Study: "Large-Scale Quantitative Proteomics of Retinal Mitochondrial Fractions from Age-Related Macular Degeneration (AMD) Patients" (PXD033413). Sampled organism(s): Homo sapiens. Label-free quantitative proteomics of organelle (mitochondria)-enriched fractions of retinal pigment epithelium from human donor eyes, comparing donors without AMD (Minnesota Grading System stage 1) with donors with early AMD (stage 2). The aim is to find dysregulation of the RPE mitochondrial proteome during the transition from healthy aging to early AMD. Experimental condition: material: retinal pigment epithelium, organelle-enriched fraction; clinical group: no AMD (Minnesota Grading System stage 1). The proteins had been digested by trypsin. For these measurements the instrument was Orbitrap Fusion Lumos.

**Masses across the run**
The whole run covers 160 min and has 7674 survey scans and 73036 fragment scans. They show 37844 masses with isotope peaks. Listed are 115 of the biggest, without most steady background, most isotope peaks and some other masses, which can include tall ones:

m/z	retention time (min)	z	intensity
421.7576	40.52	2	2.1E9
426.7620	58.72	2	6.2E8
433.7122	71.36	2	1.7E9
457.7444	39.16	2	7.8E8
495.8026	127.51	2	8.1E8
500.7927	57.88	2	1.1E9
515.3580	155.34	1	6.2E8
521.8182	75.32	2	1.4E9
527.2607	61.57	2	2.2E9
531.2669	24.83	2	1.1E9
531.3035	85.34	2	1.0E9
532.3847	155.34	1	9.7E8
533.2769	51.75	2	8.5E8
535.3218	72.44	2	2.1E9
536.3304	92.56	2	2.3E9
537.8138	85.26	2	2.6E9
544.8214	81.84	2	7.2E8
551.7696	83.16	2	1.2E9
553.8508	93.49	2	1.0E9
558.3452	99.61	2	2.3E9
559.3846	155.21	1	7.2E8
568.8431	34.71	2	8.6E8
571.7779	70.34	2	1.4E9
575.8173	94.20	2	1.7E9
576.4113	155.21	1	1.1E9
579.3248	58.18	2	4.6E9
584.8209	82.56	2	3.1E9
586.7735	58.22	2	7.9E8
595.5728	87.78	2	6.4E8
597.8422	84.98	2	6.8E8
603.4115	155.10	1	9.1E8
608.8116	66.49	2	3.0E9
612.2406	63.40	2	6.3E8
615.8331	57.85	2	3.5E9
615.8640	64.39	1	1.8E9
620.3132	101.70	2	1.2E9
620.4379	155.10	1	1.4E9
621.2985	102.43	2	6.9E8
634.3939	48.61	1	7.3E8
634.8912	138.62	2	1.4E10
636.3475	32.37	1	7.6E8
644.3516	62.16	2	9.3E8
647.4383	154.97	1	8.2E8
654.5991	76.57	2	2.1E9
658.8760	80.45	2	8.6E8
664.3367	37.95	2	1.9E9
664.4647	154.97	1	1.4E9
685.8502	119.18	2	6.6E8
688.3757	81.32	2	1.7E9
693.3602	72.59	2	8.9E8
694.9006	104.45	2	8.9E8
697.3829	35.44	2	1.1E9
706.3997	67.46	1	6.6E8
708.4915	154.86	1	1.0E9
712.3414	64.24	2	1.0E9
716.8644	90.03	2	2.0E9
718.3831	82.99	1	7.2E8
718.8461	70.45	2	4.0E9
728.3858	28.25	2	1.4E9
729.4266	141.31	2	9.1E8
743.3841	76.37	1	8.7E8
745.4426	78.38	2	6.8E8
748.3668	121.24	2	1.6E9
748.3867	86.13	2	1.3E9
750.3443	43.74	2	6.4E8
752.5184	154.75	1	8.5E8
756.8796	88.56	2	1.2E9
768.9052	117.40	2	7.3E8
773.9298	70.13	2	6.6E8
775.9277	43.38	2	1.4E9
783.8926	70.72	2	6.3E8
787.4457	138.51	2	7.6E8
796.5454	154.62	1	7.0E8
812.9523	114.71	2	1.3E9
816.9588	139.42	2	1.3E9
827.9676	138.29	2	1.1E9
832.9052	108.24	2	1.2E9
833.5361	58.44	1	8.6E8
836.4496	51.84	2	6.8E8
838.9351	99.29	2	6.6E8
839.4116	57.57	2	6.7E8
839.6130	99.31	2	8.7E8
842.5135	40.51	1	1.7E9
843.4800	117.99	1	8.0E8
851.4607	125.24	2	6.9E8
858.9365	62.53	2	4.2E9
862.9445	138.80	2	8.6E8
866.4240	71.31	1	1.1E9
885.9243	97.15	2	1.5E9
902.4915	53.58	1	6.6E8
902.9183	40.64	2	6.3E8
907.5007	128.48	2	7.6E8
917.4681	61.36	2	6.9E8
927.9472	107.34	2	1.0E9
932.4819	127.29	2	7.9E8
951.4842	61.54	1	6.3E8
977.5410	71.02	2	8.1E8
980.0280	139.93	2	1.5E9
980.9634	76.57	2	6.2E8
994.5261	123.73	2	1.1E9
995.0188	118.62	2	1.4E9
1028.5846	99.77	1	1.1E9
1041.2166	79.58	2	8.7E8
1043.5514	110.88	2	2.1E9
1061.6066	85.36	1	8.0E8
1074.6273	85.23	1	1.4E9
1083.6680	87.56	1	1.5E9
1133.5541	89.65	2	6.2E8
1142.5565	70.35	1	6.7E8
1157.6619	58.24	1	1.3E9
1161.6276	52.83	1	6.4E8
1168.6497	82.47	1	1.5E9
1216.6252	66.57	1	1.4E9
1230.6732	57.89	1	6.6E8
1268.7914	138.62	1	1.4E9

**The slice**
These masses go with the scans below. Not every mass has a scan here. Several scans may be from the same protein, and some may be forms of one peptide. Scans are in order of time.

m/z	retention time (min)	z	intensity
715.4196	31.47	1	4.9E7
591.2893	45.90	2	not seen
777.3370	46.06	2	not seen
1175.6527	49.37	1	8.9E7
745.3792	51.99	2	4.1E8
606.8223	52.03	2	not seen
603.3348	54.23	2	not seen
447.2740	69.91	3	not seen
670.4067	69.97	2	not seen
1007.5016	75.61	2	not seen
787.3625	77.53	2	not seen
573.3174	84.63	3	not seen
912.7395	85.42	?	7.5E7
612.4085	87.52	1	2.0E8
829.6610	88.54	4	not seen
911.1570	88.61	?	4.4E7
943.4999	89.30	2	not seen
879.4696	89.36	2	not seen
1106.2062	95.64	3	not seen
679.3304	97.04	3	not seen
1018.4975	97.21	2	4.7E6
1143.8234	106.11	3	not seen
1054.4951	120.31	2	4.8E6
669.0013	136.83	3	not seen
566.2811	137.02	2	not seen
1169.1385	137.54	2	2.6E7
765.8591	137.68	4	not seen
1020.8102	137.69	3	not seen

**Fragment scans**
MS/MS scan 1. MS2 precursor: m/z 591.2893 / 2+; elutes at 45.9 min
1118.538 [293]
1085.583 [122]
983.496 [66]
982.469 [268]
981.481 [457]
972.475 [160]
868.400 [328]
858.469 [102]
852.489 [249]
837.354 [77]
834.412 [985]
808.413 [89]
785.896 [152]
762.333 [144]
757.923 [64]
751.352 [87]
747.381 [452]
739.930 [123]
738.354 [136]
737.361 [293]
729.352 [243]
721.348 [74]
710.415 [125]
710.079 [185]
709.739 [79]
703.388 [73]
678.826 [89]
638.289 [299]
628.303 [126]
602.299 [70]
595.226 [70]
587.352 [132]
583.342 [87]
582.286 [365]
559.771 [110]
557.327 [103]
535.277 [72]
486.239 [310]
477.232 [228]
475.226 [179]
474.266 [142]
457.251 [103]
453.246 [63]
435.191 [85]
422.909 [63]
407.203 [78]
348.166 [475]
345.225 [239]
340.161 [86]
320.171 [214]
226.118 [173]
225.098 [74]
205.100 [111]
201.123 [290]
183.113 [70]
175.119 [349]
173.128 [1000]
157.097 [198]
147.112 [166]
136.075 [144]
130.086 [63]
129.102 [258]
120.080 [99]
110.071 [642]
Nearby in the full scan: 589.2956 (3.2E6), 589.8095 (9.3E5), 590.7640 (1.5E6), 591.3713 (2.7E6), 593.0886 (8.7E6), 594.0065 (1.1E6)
Best candidate: (-17.03)-QVHSC(+57.02)LEGLR (0.99)
Identified fragments: H immonium = 110.071; y1 = 175.119; a2 = 183.113; a3 = 320.171; y3 = 345.225; b3 = 348.166; y4 = 474.266; y8-18^2+ = 477.232; y8^2+ = 486.239; p-18^2+ = 582.286; y5 = 587.352; b5 = 595.226; y6 = 747.381; y7 = 834.412; b7 = 837.354
Probable co-eluting peptide: SLITTHHLMVYGNER [z=3] - b2 = 201.123; y4 = 475.226; y5 = 638.289; y6 = 737.361; y7 = 868.400; y8 = 981.481; y9 = 1118.538

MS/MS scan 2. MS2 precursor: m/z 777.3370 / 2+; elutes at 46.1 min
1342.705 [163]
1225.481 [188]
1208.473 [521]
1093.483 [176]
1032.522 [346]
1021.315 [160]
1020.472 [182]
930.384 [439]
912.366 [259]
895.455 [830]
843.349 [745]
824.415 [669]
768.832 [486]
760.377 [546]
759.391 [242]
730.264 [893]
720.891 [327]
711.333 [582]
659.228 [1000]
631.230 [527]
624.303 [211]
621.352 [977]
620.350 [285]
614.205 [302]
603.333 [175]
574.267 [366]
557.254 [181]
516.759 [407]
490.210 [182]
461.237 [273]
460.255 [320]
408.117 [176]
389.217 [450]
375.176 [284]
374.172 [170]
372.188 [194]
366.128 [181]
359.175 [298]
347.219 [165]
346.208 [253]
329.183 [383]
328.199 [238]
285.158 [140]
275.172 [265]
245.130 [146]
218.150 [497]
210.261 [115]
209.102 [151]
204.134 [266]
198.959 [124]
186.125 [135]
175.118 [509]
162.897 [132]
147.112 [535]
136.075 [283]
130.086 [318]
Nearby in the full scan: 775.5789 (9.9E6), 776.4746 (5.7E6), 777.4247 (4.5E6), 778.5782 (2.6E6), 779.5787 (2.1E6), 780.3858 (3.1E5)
Best candidate: C(+39.99)YTNHALSYDQAK (0.70)
Identified fragments: y1-17 = 130.086; Y immonium = 136.075; y1 = 147.112; internal HA = 209.102; y2 = 218.150; y3-18 = 328.199; y3-17 = 329.183; y3 = 346.208; internal SYD = 366.128; b3 = 408.117; y4 = 461.237; y9^2+ = 516.759; y5 = 624.303; a5 = 631.230; b5 = 659.228; y6 = 711.333; b6 = 730.264; p-17^2+ = 768.832; y7 = 824.415; b7 = 843.349; y8 = 895.455; b8-18 = 912.366; b8 = 930.384; y9 = 1032.522; b10 = 1208.473

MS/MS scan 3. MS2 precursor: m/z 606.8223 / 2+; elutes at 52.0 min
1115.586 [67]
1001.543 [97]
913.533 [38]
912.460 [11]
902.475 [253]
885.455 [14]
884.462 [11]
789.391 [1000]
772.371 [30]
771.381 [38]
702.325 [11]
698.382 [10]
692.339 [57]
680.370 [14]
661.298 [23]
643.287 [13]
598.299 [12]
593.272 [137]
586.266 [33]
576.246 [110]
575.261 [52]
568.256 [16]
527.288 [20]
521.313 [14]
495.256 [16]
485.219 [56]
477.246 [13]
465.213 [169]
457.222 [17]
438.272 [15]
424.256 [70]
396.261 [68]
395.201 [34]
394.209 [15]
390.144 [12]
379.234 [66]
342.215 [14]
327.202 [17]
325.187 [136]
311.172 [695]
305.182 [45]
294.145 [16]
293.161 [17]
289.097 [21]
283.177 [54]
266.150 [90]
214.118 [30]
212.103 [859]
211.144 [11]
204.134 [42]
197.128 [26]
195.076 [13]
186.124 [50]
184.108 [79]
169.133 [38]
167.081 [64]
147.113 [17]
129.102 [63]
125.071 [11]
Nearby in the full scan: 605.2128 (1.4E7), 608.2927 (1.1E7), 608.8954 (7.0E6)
Best candidate: PNVLPVQC(+57.02)TGK (0.99)
Identified fragments: y1-18 = 129.102; y1 = 147.113; internal PV-28 = 169.133; a2 = 184.108; y2-18 = 186.124; b2-17 = 195.076; internal PV = 197.128; y2 = 204.134; internal LP = 211.144; b2 = 212.103; internal NV = 214.118; a3 = 283.177; internal QC(+57.02) = 289.097; b3-18 = 293.161; b3-17 = 294.145; y3 = 305.182; b3 = 311.172; internal PVQ = 325.187; internal NVL = 327.202; internal QC(+57.02)T = 390.144; y7^2+ = 395.201; a4 = 396.261; b4 = 424.256; internal LPVQ = 438.272; y4 = 465.213; internal PVQC(+57.02) = 485.219; b5 = 521.313; y5-18 = 575.261; y5-17 = 576.246; internal PVQC(+57.02)T = 586.266; y5 = 593.272; internal PVQC(+57.02)TG = 643.287; y6 = 692.339; y7-18 = 771.381; y7-17 = 772.371; y7 = 789.391; y8-18 = 884.462; y8-17 = 885.455; y8 = 902.475; y9 = 1001.543; y10 = 1115.586

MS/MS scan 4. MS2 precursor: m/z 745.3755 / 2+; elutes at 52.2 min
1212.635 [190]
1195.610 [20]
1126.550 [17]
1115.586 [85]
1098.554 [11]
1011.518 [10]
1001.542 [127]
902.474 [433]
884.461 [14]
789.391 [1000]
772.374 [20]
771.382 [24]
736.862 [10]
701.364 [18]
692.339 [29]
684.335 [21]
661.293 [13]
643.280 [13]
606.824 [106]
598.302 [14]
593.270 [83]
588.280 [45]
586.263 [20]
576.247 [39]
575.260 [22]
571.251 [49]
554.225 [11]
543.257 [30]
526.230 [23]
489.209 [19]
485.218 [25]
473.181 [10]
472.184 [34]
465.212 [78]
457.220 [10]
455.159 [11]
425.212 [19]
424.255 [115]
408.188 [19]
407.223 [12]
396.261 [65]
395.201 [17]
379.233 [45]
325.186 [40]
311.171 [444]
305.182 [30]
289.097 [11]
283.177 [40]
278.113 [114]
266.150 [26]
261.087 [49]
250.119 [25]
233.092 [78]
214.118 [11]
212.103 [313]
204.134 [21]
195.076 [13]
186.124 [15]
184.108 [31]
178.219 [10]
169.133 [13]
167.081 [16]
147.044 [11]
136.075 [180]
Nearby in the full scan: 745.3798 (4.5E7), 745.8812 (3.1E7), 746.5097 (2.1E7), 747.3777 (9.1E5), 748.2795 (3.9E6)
Compared with scan 3, the neutral mass is about 277.11 Da heavier. The peaks in common include scan 3's y4, y5, y6, y7, y7^2+, y8, y9 and y10. Shifted by that mass: scan 3's b2 to 489.209 (b4 here), b3 to 588.280 (b5 here), b4 to 701.364 (b6 here).
Best candidate: YNPNVLPVQC(+57.02)TGK (0.99)
Identified fragments: Y immonium = 136.075; internal NP-28 = 184.108; y2-18 = 186.124; y2 = 204.134; internal NP = 212.103; internal NV = 214.118; a2 = 250.119; b2-17 = 261.087; b2 = 278.113; internal QC(+57.02) = 289.097; y3 = 305.182; internal PNV = 311.171; internal PVQ = 325.186; y7^2+ = 395.201; internal PNVL = 424.255; internal NPNV = 425.212; y4 = 465.212; b4-17 = 472.184; internal PVQC(+57.02) = 485.218; b4 = 489.209; b5-17 = 571.251; y5-18 = 575.260; y5-17 = 576.247; internal PVQC(+57.02)T = 586.263; b5 = 588.280; y5 = 593.270; y11^2+ = 606.824; b6-17 = 684.335; y6 = 692.339; b6 = 701.364; p-17^2+ = 736.862; y7-18 = 771.382; y7 = 789.391; y8-18 = 884.461; y8 = 902.474; y9 = 1001.542; y10-17 = 1098.554; y10 = 1115.586; y11-17 = 1195.610; y11 = 1212.635

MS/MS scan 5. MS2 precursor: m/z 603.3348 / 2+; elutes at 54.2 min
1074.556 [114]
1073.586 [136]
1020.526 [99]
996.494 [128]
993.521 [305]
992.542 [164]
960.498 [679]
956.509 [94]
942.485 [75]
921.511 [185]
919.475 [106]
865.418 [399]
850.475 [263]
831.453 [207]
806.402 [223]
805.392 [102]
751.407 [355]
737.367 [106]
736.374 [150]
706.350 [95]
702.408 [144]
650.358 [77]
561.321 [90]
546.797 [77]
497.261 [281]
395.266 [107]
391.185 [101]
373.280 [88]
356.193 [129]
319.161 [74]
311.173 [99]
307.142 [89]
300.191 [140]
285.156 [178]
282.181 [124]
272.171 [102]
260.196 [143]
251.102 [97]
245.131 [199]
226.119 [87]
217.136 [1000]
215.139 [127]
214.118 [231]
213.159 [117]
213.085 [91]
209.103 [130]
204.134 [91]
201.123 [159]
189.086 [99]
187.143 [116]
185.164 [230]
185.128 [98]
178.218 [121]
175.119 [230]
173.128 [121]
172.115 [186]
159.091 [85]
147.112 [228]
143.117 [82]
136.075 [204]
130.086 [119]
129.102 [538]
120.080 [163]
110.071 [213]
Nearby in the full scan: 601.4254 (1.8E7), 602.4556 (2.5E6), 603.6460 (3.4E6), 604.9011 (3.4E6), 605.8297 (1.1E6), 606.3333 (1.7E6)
Best candidate: VNAAVTYSKPR (0.99)
Identified fragments: Y immonium = 136.075; y1 = 175.119; b2 = 214.118; y2 = 272.171; b3 = 285.156; b4 = 356.193; y5 = 650.358; y6 = 751.407; b8 = 806.402; y7 = 850.475; y8 = 921.511; y9 = 992.542

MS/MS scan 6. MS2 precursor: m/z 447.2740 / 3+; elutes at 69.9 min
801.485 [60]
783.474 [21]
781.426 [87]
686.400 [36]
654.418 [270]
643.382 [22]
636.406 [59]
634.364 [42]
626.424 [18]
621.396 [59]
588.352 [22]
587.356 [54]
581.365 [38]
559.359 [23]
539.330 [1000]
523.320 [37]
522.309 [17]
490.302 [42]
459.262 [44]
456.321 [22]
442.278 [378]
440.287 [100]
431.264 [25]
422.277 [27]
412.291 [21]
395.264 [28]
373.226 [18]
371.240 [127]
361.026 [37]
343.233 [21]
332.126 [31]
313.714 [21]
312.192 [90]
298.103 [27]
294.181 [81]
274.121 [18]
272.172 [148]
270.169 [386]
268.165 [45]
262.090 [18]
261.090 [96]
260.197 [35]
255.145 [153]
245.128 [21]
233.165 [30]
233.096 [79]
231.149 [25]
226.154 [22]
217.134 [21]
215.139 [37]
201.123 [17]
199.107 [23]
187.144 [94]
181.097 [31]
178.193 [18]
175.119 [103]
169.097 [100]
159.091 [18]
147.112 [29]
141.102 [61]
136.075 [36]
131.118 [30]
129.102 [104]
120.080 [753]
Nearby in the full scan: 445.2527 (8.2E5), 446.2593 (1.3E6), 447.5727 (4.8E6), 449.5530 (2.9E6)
Best candidate: TLKPTLFPAVPR (0.99)
Identified fragments: F immonium = 120.080; internal PA-28 = 141.102; internal PA = 169.097; y1 = 175.119; internal PT-18 = 181.097; a2 = 187.144; internal PT = 199.107; b2 = 215.139; internal FP-28 = 217.134; internal KP = 226.154; internal FP = 245.128; y2-17 = 255.145; internal PAV = 268.165; y5^2+ = 270.169; y2 = 272.172; internal PTL-18 = 294.181; internal PTL = 312.192; b3 = 343.233; y3 = 371.240; a4 = 412.291; b4-18 = 422.277; b4 = 440.287; y4 = 442.278; internal PTLF = 459.262; y5-17 = 522.309; b5-18 = 523.320; y5 = 539.330; a6 = 626.424; b6-18 = 636.406; b6 = 654.418; y6 = 686.400; b7-18 = 783.474; b7 = 801.485

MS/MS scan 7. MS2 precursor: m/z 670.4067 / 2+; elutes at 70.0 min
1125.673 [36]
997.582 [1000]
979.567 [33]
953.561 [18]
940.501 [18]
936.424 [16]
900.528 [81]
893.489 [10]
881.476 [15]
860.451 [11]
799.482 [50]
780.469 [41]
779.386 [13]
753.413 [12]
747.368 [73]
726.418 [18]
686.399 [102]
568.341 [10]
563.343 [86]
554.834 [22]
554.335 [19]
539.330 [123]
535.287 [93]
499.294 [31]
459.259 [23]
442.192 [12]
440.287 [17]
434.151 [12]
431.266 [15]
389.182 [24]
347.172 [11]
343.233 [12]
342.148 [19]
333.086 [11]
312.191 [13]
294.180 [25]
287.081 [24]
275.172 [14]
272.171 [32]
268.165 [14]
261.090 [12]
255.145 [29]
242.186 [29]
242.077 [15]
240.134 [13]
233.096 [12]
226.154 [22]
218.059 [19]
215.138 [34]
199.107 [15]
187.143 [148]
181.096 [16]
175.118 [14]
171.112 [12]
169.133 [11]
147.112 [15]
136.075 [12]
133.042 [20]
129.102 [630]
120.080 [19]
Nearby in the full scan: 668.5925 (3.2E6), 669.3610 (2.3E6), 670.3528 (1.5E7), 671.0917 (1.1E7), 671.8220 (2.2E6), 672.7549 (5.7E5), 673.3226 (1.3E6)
Same neutral mass as scan 6, in a different charge state and at about the same time. The peaks in common include that scan's b2, b3, b4, y1, y2, y5 and y6.
Best candidate: TLKPTLFPAVPR (0.99)
Identified fragments: F immonium = 120.080; internal AV = 171.112; y1 = 175.118; internal PT-18 = 181.096; a2 = 187.143; internal PT = 199.107; b2 = 215.138; internal KP = 226.154; internal LK = 242.186; y2-17 = 255.145; internal PAV = 268.165; y2 = 272.171; internal PTL-18 = 294.180; internal PTL = 312.191; b3 = 343.233; b4 = 440.287; internal PTLF = 459.259; y9^2+ = 499.294; y5 = 539.330; y10-18^2+ = 554.335; y10-17^2+ = 554.834; y10^2+ = 563.343; y6 = 686.399; y7 = 799.482; y8 = 900.528; y9-18 = 979.567; y9 = 997.582; y10 = 1125.673

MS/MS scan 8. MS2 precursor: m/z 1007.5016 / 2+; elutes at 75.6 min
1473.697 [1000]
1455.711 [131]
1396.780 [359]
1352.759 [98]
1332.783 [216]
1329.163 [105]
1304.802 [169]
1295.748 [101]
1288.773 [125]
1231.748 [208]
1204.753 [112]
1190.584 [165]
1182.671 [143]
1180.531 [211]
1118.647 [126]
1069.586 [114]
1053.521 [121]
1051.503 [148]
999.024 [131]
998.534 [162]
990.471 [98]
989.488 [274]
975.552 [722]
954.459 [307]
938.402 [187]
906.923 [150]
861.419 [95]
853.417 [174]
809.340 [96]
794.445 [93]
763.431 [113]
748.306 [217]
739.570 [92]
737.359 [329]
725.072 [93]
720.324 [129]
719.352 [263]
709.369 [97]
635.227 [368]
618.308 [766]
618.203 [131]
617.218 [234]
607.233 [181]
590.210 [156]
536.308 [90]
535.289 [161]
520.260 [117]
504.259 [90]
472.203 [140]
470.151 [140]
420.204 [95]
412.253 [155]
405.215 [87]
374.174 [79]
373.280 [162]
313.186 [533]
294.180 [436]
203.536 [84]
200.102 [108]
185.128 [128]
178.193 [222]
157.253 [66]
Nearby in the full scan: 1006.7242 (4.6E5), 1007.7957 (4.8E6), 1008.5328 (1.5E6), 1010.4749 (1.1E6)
Best candidate: LAQVEPGEHVTGMELEFK (0.99)
Identified fragments: b2 = 185.128; y2 = 294.180; b3 = 313.186; internal MEL = 374.174; y3-18 = 405.215; b4 = 412.253; y4 = 536.308; y13^2+ = 737.359; y7 = 853.417; y16-17^2+ = 906.923; y8 = 954.459; y9 = 1053.521; y10 = 1190.584; y13 = 1473.697
Probable co-eluting peptide: RPLM(+15.99)VLGSQALLTPTSADK [z=2] - y4 = 420.204; y6 = 618.308; y7 = 719.352; b12 = 1295.748

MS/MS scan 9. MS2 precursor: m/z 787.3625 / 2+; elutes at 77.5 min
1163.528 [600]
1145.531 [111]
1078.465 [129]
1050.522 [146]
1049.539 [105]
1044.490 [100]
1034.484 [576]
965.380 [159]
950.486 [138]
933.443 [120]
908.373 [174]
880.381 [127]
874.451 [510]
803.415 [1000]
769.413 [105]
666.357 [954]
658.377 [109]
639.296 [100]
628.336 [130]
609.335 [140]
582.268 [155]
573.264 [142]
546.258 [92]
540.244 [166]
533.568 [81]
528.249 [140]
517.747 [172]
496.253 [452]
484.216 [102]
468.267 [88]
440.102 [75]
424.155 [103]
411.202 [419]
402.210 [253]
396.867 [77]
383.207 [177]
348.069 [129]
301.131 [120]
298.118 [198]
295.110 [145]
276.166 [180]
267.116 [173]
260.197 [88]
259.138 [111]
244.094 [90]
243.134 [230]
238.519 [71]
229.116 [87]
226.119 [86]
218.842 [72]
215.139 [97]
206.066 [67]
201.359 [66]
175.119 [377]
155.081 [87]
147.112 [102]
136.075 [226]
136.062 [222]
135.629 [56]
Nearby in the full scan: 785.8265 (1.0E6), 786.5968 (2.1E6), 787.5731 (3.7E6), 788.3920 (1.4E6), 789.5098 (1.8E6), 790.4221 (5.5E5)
Best candidate: (-18.01)-EWIEC(+57.02)AHGIGYTR (0.75)
Identified fragments: Y immonium = 136.075; y1 = 175.119; internal IE-28 = 215.139; internal IE = 243.134; y2-17 = 259.138; y2 = 276.166; b2 = 298.118; a3 = 383.207; y7^2+ = 402.210; b3 = 411.202; y4 = 496.253; y9^2+ = 517.747; b4 = 540.244; y10-18^2+ = 573.264; y10^2+ = 582.268; y5 = 609.335; y6 = 666.357; y7 = 803.415; y8 = 874.451; a7 = 880.381; b7 = 908.373; y9 = 1034.484; b9 = 1078.465; y10 = 1163.528

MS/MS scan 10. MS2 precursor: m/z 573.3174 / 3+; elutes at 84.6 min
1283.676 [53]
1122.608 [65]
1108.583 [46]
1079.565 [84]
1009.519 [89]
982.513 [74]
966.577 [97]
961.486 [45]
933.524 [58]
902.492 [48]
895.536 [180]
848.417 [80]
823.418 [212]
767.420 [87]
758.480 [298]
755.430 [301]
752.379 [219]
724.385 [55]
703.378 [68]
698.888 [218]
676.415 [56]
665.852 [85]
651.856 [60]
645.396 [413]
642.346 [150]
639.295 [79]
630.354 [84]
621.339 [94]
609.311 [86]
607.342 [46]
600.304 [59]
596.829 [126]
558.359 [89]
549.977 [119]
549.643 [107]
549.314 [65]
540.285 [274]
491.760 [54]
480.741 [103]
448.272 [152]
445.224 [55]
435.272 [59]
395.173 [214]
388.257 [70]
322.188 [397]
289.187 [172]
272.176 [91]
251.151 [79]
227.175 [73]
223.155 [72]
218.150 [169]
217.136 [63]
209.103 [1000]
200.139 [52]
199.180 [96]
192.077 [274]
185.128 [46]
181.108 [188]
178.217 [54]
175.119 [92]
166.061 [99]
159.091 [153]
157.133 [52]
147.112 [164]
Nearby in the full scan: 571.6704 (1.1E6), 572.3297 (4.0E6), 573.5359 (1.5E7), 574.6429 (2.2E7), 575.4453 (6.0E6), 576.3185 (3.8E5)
Best candidate: AHLLADMAHISGLVAAK (0.99)
Identified fragments: y1 = 147.112; internal LA-28 = 157.133; a2 = 181.108; internal LA = 185.128; internal LL-28 = 199.180; y2-18 = 200.139; b2 = 209.103; y2 = 218.150; internal HL-28 = 223.155; internal LL = 227.175; internal HL = 251.151; y3 = 289.187; b3 = 322.188; y4 = 388.257; b4 = 435.272; y9^2+ = 448.272; b9^2+ = 480.741; y11^2+ = 549.314; y16^3+ = 549.643; y16^3+ isotope = 549.977; y6 = 558.359; b12-18^2+ = 600.304; b12^2+ = 609.311; b6 = 621.339; y13^2+ = 642.346; y7 = 645.396; b13^2+ = 665.852; y14^2+ = 698.888; a7 = 724.385; b7 = 752.379; y15^2+ = 755.430; y8 = 758.480; b8 = 823.418; y9 = 895.536; y10 = 966.577; y13 = 1283.676

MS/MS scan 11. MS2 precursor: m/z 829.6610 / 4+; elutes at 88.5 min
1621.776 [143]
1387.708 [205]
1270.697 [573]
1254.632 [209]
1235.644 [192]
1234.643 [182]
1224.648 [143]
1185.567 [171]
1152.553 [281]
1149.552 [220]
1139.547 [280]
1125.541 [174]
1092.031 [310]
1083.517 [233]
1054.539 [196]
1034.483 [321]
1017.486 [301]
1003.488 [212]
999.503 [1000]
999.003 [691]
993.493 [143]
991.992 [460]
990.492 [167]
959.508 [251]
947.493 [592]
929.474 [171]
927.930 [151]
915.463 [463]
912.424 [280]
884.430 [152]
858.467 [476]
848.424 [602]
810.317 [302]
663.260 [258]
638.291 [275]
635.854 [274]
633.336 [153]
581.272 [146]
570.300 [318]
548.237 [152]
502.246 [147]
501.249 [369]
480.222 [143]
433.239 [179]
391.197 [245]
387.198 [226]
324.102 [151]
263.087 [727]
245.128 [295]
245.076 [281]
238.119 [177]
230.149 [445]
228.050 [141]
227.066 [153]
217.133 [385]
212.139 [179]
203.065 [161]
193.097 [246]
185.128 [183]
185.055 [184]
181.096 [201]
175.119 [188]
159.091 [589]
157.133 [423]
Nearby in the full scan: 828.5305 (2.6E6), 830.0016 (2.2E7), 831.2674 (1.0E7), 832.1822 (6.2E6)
Best candidate: VDHQTGPIVWGEPGTNGQHAFYQLIHQGTK (0.90)
Identified fragments: W immonium = 159.091; y2-18 = 230.149; y4 = 433.239; b4 = 480.222; y5 = 570.300; b5 = 581.272; b6 = 638.291; b8 = 848.424; b9-18 = 929.474; b9 = 947.493; y18-17^2+ = 990.492; y18^2+ = 999.003; y18^2+ isotope = 999.503; y19-18^2+ = 1054.539; y20-17^2+ = 1083.517; y20^2+ = 1092.031; y10 = 1234.643; y10 isotope = 1235.644

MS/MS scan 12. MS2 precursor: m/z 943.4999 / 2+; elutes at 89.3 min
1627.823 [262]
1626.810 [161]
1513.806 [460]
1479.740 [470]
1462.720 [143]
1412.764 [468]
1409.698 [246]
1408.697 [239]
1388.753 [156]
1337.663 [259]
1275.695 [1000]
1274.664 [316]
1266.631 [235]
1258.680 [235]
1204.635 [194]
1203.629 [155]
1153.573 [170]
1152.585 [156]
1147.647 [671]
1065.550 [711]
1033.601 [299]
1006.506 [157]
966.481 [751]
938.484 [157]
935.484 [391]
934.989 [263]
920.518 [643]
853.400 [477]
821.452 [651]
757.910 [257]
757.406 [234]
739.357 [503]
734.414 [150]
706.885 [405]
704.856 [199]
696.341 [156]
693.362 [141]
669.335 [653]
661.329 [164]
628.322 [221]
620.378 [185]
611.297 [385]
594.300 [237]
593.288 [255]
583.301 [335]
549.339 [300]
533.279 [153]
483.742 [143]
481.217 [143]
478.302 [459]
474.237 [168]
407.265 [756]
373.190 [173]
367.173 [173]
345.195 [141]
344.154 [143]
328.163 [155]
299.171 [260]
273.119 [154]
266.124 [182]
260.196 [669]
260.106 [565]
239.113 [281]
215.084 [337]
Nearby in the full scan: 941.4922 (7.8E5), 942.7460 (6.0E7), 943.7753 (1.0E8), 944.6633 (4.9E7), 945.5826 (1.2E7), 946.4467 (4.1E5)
Best candidate: GAMITHQNIVSNAAAFLK (0.99)
Identified fragments: internal TH = 239.113; b3 = 260.106; y2 = 260.196; internal HQ = 266.124; internal SNA = 273.119; internal NAAA = 328.163; internal SNAA = 344.154; a4 = 345.195; internal THQ = 367.173; b4 = 373.190; y3 = 407.265; b5 = 474.237; y4 = 478.302; internal THQN = 481.217; b9^2+ = 483.742; b10^2+ = 533.279; y5 = 549.339; a6 = 583.301; b6-18 = 593.288; b6 = 611.297; y6 = 620.378; b13^2+ = 669.335; b14-17^2+ = 696.341; b14^2+ = 704.856; y13^2+ = 706.885; y7 = 734.414; b7 = 739.357; y14^2+ = 757.406; y14^2+ isotope = 757.910; y8 = 821.452; b8 = 853.400; y9 = 920.518; p-17^2+ = 934.989; p-17^2+ isotope = 935.484; a9 = 938.484; b9 = 966.481; y10 = 1033.601; b10 = 1065.550; y11 = 1147.647; b11 = 1152.585; y12-17 = 1258.680; b12 = 1266.631; y12 = 1275.695; b13 = 1337.663; b14 = 1408.697; b14 isotope = 1409.698; y13 = 1412.764; b15-17 = 1462.720; b15 = 1479.740; y14 = 1513.806; b16 = 1626.810; b16 isotope = 1627.823

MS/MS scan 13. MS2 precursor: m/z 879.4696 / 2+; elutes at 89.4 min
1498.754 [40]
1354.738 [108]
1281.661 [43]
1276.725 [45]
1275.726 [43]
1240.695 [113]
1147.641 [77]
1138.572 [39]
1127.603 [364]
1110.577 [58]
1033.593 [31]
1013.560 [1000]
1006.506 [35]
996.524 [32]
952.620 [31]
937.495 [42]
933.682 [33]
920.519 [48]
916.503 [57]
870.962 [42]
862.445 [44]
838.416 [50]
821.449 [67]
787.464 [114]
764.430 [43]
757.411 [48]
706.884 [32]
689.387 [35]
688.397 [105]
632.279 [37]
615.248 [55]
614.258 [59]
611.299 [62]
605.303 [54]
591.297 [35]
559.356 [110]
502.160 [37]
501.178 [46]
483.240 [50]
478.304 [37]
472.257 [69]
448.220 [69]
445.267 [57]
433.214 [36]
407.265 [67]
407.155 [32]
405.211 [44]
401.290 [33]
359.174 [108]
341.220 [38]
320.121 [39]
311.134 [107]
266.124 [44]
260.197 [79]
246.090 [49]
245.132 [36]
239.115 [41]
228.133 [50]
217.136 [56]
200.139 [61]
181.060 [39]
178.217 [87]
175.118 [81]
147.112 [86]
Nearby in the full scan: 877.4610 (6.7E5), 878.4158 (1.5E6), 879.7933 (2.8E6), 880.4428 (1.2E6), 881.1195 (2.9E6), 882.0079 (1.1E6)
Compared with scan 12, this peptide measures about 128.06 Da lighter. Recurring here: that scan's y3, y4, y8, y9, y10, y11, y13^2+ and y14^2+. Shifted by that mass: that scan's b4 to 245.132 (b2 here), b6 to 483.240 (b4 here), b7 to 611.299 (b5 here), b9 to 838.416 (b7 here), b10 to 937.495 (b8 here).
Best candidate: MITHQNIVSNAAAFLK (0.99)
Identified fragments: y1 = 147.112; a2 = 217.136; b2 = 245.132; y2 = 260.197; y3 = 407.265; y4 = 478.304; b4 = 483.240; b11^2+ = 605.303; b5 = 611.299; y13^2+ = 706.884; y14^2+ = 757.411; y8 = 821.449; b7 = 838.416; p-17^2+ = 870.962; y9 = 920.519; b8 = 937.495; b9-18 = 1006.506; y10 = 1033.593; a10 = 1110.577; b10 = 1138.572; y11 = 1147.641; y12 = 1275.726; y12 isotope = 1276.725; b14 = 1498.754

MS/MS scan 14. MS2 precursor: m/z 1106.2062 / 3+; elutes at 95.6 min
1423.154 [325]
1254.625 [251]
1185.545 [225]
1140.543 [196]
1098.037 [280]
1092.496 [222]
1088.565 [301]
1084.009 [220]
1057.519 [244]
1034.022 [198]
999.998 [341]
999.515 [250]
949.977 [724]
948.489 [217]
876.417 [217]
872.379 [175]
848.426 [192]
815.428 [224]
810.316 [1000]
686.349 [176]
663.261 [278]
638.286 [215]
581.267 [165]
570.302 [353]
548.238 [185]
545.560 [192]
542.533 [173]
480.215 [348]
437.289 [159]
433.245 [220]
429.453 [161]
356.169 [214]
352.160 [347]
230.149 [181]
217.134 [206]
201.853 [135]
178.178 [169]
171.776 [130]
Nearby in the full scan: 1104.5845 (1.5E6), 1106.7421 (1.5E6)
Compared with scan 11, the neutral mass is about 0.98 Da heavier. The peaks in common include that scan's b4, b5, b6, b8, y4 and y5. Moved by the same mass, divided by the ion's charge: that scan's y18^2+ to 999.515.
Best candidate: VDHQTGPIVWGEPGTN(+0.98)GQHAFYQLIHQGTK (0.60); else VDHQTGPIVWGEPGTNGQHAFYQ(+0.98)LIHQGTK (0.25)
The doubt is over which residue is modified.
Identified fragments for the first candidate: y2-18 = 230.149; b3 = 352.160; internal HAF = 356.169; y4 = 433.245; b4 = 480.215; y5 = 570.302; b5 = 581.267; b6 = 638.286; b8 = 848.426; y18^2+ = 999.515; y20-17^2+ = 1084.009; y21^2+ = 1185.545

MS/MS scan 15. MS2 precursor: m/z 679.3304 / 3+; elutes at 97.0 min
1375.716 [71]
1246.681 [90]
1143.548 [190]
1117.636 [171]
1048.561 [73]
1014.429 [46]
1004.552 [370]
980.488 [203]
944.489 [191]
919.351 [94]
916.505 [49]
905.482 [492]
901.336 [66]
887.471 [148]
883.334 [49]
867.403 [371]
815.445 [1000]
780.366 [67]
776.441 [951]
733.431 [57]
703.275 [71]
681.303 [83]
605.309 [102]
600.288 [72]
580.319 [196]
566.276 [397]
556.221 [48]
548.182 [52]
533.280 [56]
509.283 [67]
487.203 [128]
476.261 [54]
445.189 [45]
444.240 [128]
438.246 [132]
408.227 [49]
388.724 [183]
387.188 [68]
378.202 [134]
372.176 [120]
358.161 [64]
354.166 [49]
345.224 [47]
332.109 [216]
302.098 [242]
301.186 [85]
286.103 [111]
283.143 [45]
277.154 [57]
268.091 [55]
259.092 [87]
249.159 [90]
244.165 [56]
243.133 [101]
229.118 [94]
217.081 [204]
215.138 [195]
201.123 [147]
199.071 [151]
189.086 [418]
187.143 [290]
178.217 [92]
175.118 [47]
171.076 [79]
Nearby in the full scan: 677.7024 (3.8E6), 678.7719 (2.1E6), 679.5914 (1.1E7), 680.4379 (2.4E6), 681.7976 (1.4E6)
Best candidate: DTSEDIEELVEPVAAHGPK (0.99)
Identified fragments: a2 = 189.086; b2-18 = 199.071; internal DI-28 = 201.123; internal IE-28 = 215.138; b2 = 217.081; internal DI = 229.118; internal IE = 243.133; y2 = 244.165; internal EE = 259.092; b3-18 = 286.103; y3 = 301.186; internal SED = 332.109; internal IEE-18 = 354.166; internal EDI = 358.161; internal IEE = 372.176; y8^2+ = 388.724; y4 = 438.246; y9-18^2+ = 444.240; internal SEDI = 445.189; internal PVAAH = 476.261; internal EDIE = 487.203; y5 = 509.283; internal PVAAHG = 533.280; b5 = 548.182; y6 = 580.319; y8 = 776.441; y9-18 = 887.471; b8-18 = 901.336; y9 = 905.482; b8 = 919.351; y10 = 1004.552; b9-18 = 1014.429; y11 = 1117.636; y12 = 1246.681; y13 = 1375.716

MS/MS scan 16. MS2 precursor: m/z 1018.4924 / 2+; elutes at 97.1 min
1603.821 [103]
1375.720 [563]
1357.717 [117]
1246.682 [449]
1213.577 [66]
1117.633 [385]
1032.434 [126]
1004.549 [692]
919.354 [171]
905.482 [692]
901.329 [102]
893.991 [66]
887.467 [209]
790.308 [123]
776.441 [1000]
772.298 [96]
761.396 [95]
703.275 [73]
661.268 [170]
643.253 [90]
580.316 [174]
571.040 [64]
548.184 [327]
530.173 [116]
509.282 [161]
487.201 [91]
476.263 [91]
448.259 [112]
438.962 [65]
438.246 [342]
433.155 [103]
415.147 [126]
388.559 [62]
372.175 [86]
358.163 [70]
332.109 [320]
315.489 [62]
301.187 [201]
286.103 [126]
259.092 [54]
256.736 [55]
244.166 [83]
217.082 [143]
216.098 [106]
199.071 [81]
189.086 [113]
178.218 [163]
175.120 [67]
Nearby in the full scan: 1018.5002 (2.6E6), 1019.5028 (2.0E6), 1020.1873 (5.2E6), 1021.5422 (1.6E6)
The same neutral mass as scan 15, at another charge and at about the same time. The peaks in common include scan 15's y5, y6, y8, y9, y10, y11, y12 and y13.
Best candidate: DTSEDIEELVEPVAAHGPK (0.99)
Identified fragments: a2 = 189.086; b2-18 = 199.071; b2 = 217.082; y2 = 244.166; internal EE = 259.092; b3-18 = 286.103; y3 = 301.187; internal SED = 332.109; internal EDI = 358.163; internal IEE = 372.175; b4-18 = 415.147; b4 = 433.155; y4 = 438.246; internal PVAAH = 476.263; internal EDIE = 487.201; y5 = 509.282; b5-18 = 530.173; b5 = 548.184; y6 = 580.316; b6-18 = 643.253; b6 = 661.268; b7-18 = 772.298; y8 = 776.441; b7 = 790.308; y9-18 = 887.467; y9 = 905.482; b8 = 919.354; y10 = 1004.549; b9 = 1032.434; y11 = 1117.633; y12 = 1246.682; y13-18 = 1357.717; y13 = 1375.720; y15 = 1603.821

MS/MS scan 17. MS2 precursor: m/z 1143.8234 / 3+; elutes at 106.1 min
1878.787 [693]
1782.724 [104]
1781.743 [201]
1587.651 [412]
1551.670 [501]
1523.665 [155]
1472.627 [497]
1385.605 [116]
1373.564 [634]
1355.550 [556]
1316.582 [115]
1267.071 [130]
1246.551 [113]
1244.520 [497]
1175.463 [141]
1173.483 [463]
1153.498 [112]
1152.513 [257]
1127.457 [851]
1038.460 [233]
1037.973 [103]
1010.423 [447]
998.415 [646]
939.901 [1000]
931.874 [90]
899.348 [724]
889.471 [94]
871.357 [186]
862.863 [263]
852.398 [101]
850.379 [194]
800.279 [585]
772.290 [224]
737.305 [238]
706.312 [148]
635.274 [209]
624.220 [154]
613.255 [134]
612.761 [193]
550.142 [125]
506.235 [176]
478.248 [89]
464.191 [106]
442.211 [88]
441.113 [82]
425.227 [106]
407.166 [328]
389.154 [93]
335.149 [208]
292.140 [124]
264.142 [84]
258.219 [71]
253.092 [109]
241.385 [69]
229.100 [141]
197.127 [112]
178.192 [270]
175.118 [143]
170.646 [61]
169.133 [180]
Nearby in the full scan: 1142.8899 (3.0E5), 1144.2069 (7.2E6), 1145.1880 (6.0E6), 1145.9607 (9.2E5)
Best candidate: DC(+57.02)NC(+57.02)LHVVEPMPVPGHDVEAYC(+57.02)LLC(+57.02)EC(+57.02)R (0.99)
Identified fragments: internal PV-28 = 169.133; y1 = 175.118; internal PV = 197.127; internal PM = 229.100; internal HD = 253.092; internal PGH = 292.140; y2 = 335.149; internal PGHD = 407.166; y3 = 464.191; internal PGHDV = 506.235; b4 = 550.142; b10^2+ = 612.761; y4 = 624.220; internal PGHDVE = 635.274; y5 = 737.305; b6 = 800.279; y13^2+ = 862.863; a7 = 871.357; b7 = 899.348; y15^2+ = 939.901; b8 = 998.415; y7 = 1010.423; b9 = 1127.457; y8 = 1173.483; y9 = 1244.520; b11 = 1355.550; y10 = 1373.564; y11 = 1472.627; b13 = 1551.670; y12 = 1587.651; y14 = 1781.743; y15 = 1878.787

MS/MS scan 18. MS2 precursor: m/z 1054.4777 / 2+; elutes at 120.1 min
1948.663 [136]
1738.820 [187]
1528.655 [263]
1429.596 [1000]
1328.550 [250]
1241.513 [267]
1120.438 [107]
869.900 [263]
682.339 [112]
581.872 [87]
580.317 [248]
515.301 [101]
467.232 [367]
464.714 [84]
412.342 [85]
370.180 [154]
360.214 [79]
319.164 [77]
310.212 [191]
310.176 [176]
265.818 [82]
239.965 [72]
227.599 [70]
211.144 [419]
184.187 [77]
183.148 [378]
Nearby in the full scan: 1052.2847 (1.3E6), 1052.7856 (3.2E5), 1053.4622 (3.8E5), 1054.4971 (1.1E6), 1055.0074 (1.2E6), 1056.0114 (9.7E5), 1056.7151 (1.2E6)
Best candidate: ISHLEQC(+57.02)FEELSNM(+15.99)AAGR (0.60)
Identified fragments: b5 = 580.317; y13 = 1528.655

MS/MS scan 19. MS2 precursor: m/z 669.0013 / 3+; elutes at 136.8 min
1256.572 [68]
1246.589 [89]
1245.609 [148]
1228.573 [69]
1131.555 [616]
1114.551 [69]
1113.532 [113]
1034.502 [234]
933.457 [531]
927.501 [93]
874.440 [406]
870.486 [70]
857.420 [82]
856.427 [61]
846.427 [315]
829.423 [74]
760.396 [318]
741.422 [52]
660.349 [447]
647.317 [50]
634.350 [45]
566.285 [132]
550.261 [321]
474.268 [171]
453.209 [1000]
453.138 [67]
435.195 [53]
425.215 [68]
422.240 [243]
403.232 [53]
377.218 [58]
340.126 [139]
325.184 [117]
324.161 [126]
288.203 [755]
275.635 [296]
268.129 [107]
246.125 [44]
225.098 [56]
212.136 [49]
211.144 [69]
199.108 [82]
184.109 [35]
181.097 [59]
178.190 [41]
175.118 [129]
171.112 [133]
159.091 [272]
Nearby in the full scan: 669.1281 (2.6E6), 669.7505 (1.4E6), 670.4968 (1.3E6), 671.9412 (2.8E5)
Best candidate: HSDLPPLNPTSWWADLR (0.99)
Identified fragments: W immonium = 159.091; internal PT-28 = 171.112; y1 = 175.118; internal PT-18 = 181.097; internal PT = 199.108; internal LP = 211.144; b2 = 225.098; b5^2+ = 275.635; y2 = 288.203; b6^2+ = 324.161; b3 = 340.126; y3 = 403.232; internal PPLN = 422.240; a4 = 425.215; b4-18 = 435.195; b4 = 453.209; y4 = 474.268; b5 = 550.261; y9^2+ = 566.285; b6 = 647.317; y5 = 660.349; b7 = 760.396; y6 = 846.427; b8-18 = 856.427; b8-17 = 857.420; b8 = 874.440; y7 = 933.457; y8 = 1034.502; y9-18 = 1113.532; y9 = 1131.555; y10-17 = 1228.573; y10 = 1245.609

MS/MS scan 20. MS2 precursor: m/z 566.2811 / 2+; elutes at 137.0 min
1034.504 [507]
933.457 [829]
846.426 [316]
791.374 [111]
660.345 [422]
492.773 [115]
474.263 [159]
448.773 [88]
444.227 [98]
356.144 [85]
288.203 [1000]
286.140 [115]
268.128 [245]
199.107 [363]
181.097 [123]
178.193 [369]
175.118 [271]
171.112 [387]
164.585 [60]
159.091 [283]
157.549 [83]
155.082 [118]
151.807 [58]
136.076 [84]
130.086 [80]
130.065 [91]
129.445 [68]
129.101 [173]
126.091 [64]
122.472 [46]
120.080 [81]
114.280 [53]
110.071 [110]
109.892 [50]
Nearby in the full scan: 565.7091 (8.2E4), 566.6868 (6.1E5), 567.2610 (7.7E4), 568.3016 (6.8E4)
Relative to scan 19, the neutral mass is about 873.43 Da lighter. Shared peaks include that scan's y1, y2, y4, y5, y6, y7 and y8.
Best candidate: PTSWWADLR (0.99)
Identified fragments: W immonium = 159.091; a2 = 171.112; y1 = 175.118; b2-18 = 181.097; b2 = 199.107; b3-18 = 268.128; b3 = 286.140; y2 = 288.203; y4 = 474.263; y5 = 660.345; y6 = 846.426; y7 = 933.457; y8 = 1034.504

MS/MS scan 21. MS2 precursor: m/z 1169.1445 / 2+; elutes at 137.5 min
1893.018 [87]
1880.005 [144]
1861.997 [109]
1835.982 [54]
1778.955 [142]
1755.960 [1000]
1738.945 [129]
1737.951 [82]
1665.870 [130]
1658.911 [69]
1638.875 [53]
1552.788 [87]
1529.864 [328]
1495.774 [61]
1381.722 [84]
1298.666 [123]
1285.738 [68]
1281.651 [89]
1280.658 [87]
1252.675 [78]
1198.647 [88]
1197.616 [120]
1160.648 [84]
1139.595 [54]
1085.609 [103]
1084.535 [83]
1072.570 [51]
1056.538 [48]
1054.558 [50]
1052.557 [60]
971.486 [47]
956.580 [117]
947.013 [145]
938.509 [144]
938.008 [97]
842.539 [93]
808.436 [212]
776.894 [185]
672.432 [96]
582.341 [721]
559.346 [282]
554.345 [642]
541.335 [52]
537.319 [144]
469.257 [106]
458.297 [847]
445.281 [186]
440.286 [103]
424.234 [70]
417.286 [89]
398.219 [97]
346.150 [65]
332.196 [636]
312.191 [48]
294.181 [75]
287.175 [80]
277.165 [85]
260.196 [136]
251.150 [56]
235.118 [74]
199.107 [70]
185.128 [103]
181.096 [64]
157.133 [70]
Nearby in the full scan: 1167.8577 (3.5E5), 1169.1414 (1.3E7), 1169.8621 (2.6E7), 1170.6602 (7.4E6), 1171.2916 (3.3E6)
Best candidate: AIFLHPEPFSIENGLLTPTLK (0.99)
Identified fragments: a2 = 157.133; internal TP-18 = 181.096; b2 = 185.128; internal TP = 199.107; internal HP = 235.118; internal LH = 251.150; y2 = 260.196; internal LTP-18 = 294.181; internal LTP = 312.191; b3 = 332.196; internal FLH = 398.219; a4 = 417.286; y4-18 = 440.286; b4 = 445.281; y4 = 458.297; y5-18 = 541.335; a5 = 554.345; y5 = 559.346; b5 = 582.341; y6 = 672.432; b14^2+ = 776.894; b7 = 808.436; y8 = 842.539; y17-18^2+ = 938.008; y17-17^2+ = 938.509; y17^2+ = 947.013; y9 = 956.580; b9 = 1052.557; b10 = 1139.595; p-17^2+ = 1160.648; b11 = 1252.675; y12 = 1285.738; b12 = 1381.722; b13 = 1495.774; y14 = 1529.864; b14 = 1552.788; y15 = 1658.911; b15 = 1665.870; y16-18 = 1737.951; y16-17 = 1738.945; y16 = 1755.960; b16 = 1778.955; b17-18 = 1861.997; b17 = 1880.005; y17 = 1893.018

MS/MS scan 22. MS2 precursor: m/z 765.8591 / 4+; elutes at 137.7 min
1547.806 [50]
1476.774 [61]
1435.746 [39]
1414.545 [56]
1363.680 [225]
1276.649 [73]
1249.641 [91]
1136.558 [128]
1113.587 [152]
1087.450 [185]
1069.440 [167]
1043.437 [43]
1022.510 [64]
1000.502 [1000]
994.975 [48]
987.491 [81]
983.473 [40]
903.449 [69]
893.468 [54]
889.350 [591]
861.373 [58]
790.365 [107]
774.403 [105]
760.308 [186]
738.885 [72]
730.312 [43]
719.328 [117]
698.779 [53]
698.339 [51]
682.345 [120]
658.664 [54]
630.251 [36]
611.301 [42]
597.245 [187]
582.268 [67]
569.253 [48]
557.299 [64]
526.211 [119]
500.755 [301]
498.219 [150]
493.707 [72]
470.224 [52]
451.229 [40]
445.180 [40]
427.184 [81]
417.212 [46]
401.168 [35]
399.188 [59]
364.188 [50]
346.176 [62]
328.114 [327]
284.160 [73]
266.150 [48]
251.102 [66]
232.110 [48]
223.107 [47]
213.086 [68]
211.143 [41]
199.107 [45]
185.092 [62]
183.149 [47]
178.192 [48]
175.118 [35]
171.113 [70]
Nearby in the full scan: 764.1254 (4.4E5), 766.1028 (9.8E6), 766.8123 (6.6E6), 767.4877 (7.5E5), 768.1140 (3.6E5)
Best candidate: C(+57.02)VEHAYEPTPDDVAISYLPLAHMFER (0.99)
Identified fragments: internal VA = 171.113; y1 = 175.118; internal LP-28 = 183.149; internal PD-28 = 185.092; internal PT = 199.107; internal LP = 211.143; internal PD = 213.086; internal SY-28 = 223.107; a2 = 232.110; internal SY = 251.102; internal PDD = 328.114; internal ISY-18 = 346.176; internal ISY = 364.188; internal DDVA = 401.168; internal PDDV = 427.184; b7^2+ = 445.180; y3 = 451.229; b8^2+ = 493.707; internal PDDVA = 498.219; y8^2+ = 500.755; b4 = 526.211; y9^2+ = 557.299; a5 = 569.253; y4 = 582.268; b5 = 597.245; internal PDDVAI = 611.301; y17^3+ = 658.664; y11^2+ = 682.345; b12-18^2+ = 698.779; y5 = 719.328; y12^2+ = 738.885; b6 = 760.308; y13^2+ = 774.403; y6 = 790.365; b7 = 889.350; y7 = 903.449; y8-17 = 983.473; y17^2+ = 987.491; y8 = 1000.502; b9-18 = 1069.440; b9 = 1087.450; y9 = 1113.587; y10 = 1276.649; y11 = 1363.680; b12 = 1414.545; y12 = 1476.774; y13 = 1547.806

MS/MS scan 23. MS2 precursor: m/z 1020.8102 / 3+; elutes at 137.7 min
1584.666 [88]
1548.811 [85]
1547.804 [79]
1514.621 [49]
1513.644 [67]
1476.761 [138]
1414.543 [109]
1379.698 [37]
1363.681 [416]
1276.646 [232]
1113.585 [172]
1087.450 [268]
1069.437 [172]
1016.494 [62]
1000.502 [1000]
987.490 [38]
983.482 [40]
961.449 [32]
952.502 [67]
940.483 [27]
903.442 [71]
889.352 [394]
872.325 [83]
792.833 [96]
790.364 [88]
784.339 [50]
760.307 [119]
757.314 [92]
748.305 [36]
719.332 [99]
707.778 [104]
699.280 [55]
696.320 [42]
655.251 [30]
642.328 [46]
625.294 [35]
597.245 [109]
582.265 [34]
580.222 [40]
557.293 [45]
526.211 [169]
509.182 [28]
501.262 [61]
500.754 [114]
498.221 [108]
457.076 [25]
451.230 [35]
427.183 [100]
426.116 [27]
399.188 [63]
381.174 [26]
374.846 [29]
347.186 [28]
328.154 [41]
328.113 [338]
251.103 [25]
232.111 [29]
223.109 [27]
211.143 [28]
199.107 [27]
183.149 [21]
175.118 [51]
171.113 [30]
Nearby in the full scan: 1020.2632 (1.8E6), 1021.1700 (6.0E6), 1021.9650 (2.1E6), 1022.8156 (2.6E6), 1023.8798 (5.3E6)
The same neutral mass as scan 22, in a different charge state and at about the same time. Recurring here: scan 22's y8^2+, y9, y9^2+, y10, y11, y12, y13 and y17^2+.
Best candidate: C(+57.02)VEHAYEPTPDDVAISYLPLAHMFER (0.99)
Identified fragments: internal VA = 171.113; y1 = 175.118; internal LP-28 = 183.149; internal PT = 199.107; internal LP = 211.143; internal SY-28 = 223.109; a2 = 232.111; internal SY = 251.103; internal PDD = 328.113; internal PDDV = 427.183; y3 = 451.230; internal PDDVA = 498.221; y8^2+ = 500.754; b4 = 526.211; y9^2+ = 557.293; y4 = 582.265; b5 = 597.245; b12^2+ = 707.778; y5 = 719.332; b13-18^2+ = 748.305; b13^2+ = 757.314; b6 = 760.307; y6 = 790.364; b14^2+ = 792.833; b7 = 889.352; y7 = 903.442; y8-17 = 983.482; y17^2+ = 987.490; y8 = 1000.502; b9-18 = 1069.437; b9 = 1087.450; y9 = 1113.585; y10 = 1276.646; y11 = 1363.681; b12 = 1414.543; y12 = 1476.761; y13 = 1547.804; y13 isotope = 1548.811; b14 = 1584.666

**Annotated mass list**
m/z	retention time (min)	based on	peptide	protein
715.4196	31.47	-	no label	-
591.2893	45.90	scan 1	(-17.03)-QVHSC(+57.02)LEGLR	CCDC51
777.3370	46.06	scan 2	C(+39.99)YTNHALSYDQAK (uncertain)	EXOG, if the peptide is right
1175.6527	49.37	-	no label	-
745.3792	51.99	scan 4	YNPNVLPVQC(+57.02)TGK	ATP1B1
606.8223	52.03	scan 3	PNVLPVQC(+57.02)TGK	ATP1B1
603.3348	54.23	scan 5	VNAAVTYSKPR	ATP5MG
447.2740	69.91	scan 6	TLKPTLFPAVPR	ACSL5
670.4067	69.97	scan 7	TLKPTLFPAVPR	ACSL5
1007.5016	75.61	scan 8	LAQVEPGEHVTGMELEFK	PTPRS
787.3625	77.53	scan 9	(-18.01)-EWIEC(+57.02)AHGIGYTR (uncertain)	NDUFS5, if the peptide is right
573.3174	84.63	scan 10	AHLLADMAHISGLVAAK	SHMT2
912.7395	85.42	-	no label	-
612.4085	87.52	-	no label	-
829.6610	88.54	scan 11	VDHQTGPIVWGEPGTNGQHAFYQLIHQGTK	GPI
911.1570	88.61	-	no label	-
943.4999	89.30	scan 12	GAMITHQNIVSNAAAFLK	ACSL5
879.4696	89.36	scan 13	MITHQNIVSNAAAFLK	ACSL5
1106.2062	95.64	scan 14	VDHQTGPIVWGEPGTN(+0.98)GQHAFYQLIHQGTK (site uncertain)	GPI
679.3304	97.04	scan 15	DTSEDIEELVEPVAAHGPK	PSMD1
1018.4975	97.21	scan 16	DTSEDIEELVEPVAAHGPK	PSMD1
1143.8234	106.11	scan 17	DC(+57.02)NC(+57.02)LHVVEPMPVPGHDVEAYC(+57.02)LLC(+57.02)EC(+57.02)R	TMEM9
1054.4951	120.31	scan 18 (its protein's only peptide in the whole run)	ISHLEQC(+57.02)FEELSNM(+15.99)AAGR (uncertain)	SPTB, if the peptide is right (rests on one peptide)
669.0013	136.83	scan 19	HSDLPPLNPTSWWADLR	SPNS1
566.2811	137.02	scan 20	PTSWWADLR	SPNS1
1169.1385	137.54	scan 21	AIFLHPEPFSIENGLLTPTLK	ACSL5
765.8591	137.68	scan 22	C(+57.02)VEHAYEPTPDDVAISYLPLAHMFER	ACSL5
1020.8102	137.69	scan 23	C(+57.02)VEHAYEPTPDDVAISYLPLAHMFER	ACSL5

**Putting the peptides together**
- Scans 3 and 4: 2 peptides of Sodium/potassium-transporting ATPase subunit beta-1 (ATP1B1, P05026). These scans cover residues 204-216 of its 303 residues.
- Scans 6, 7, 12, 13, 21, 22 and 23: 5 peptides of Long-chain-fatty-acid--CoA ligase 5 (ACSL5, Q9ULC5). These scans cover residues 270-313, 342-353 and 640-660 of its 683 residues.
- Scans 19 and 20: 2 peptides of Protein spinster homolog 1 (SPNS1, Q9H2V7). These scans cover residues 249-265 of its 528 residues.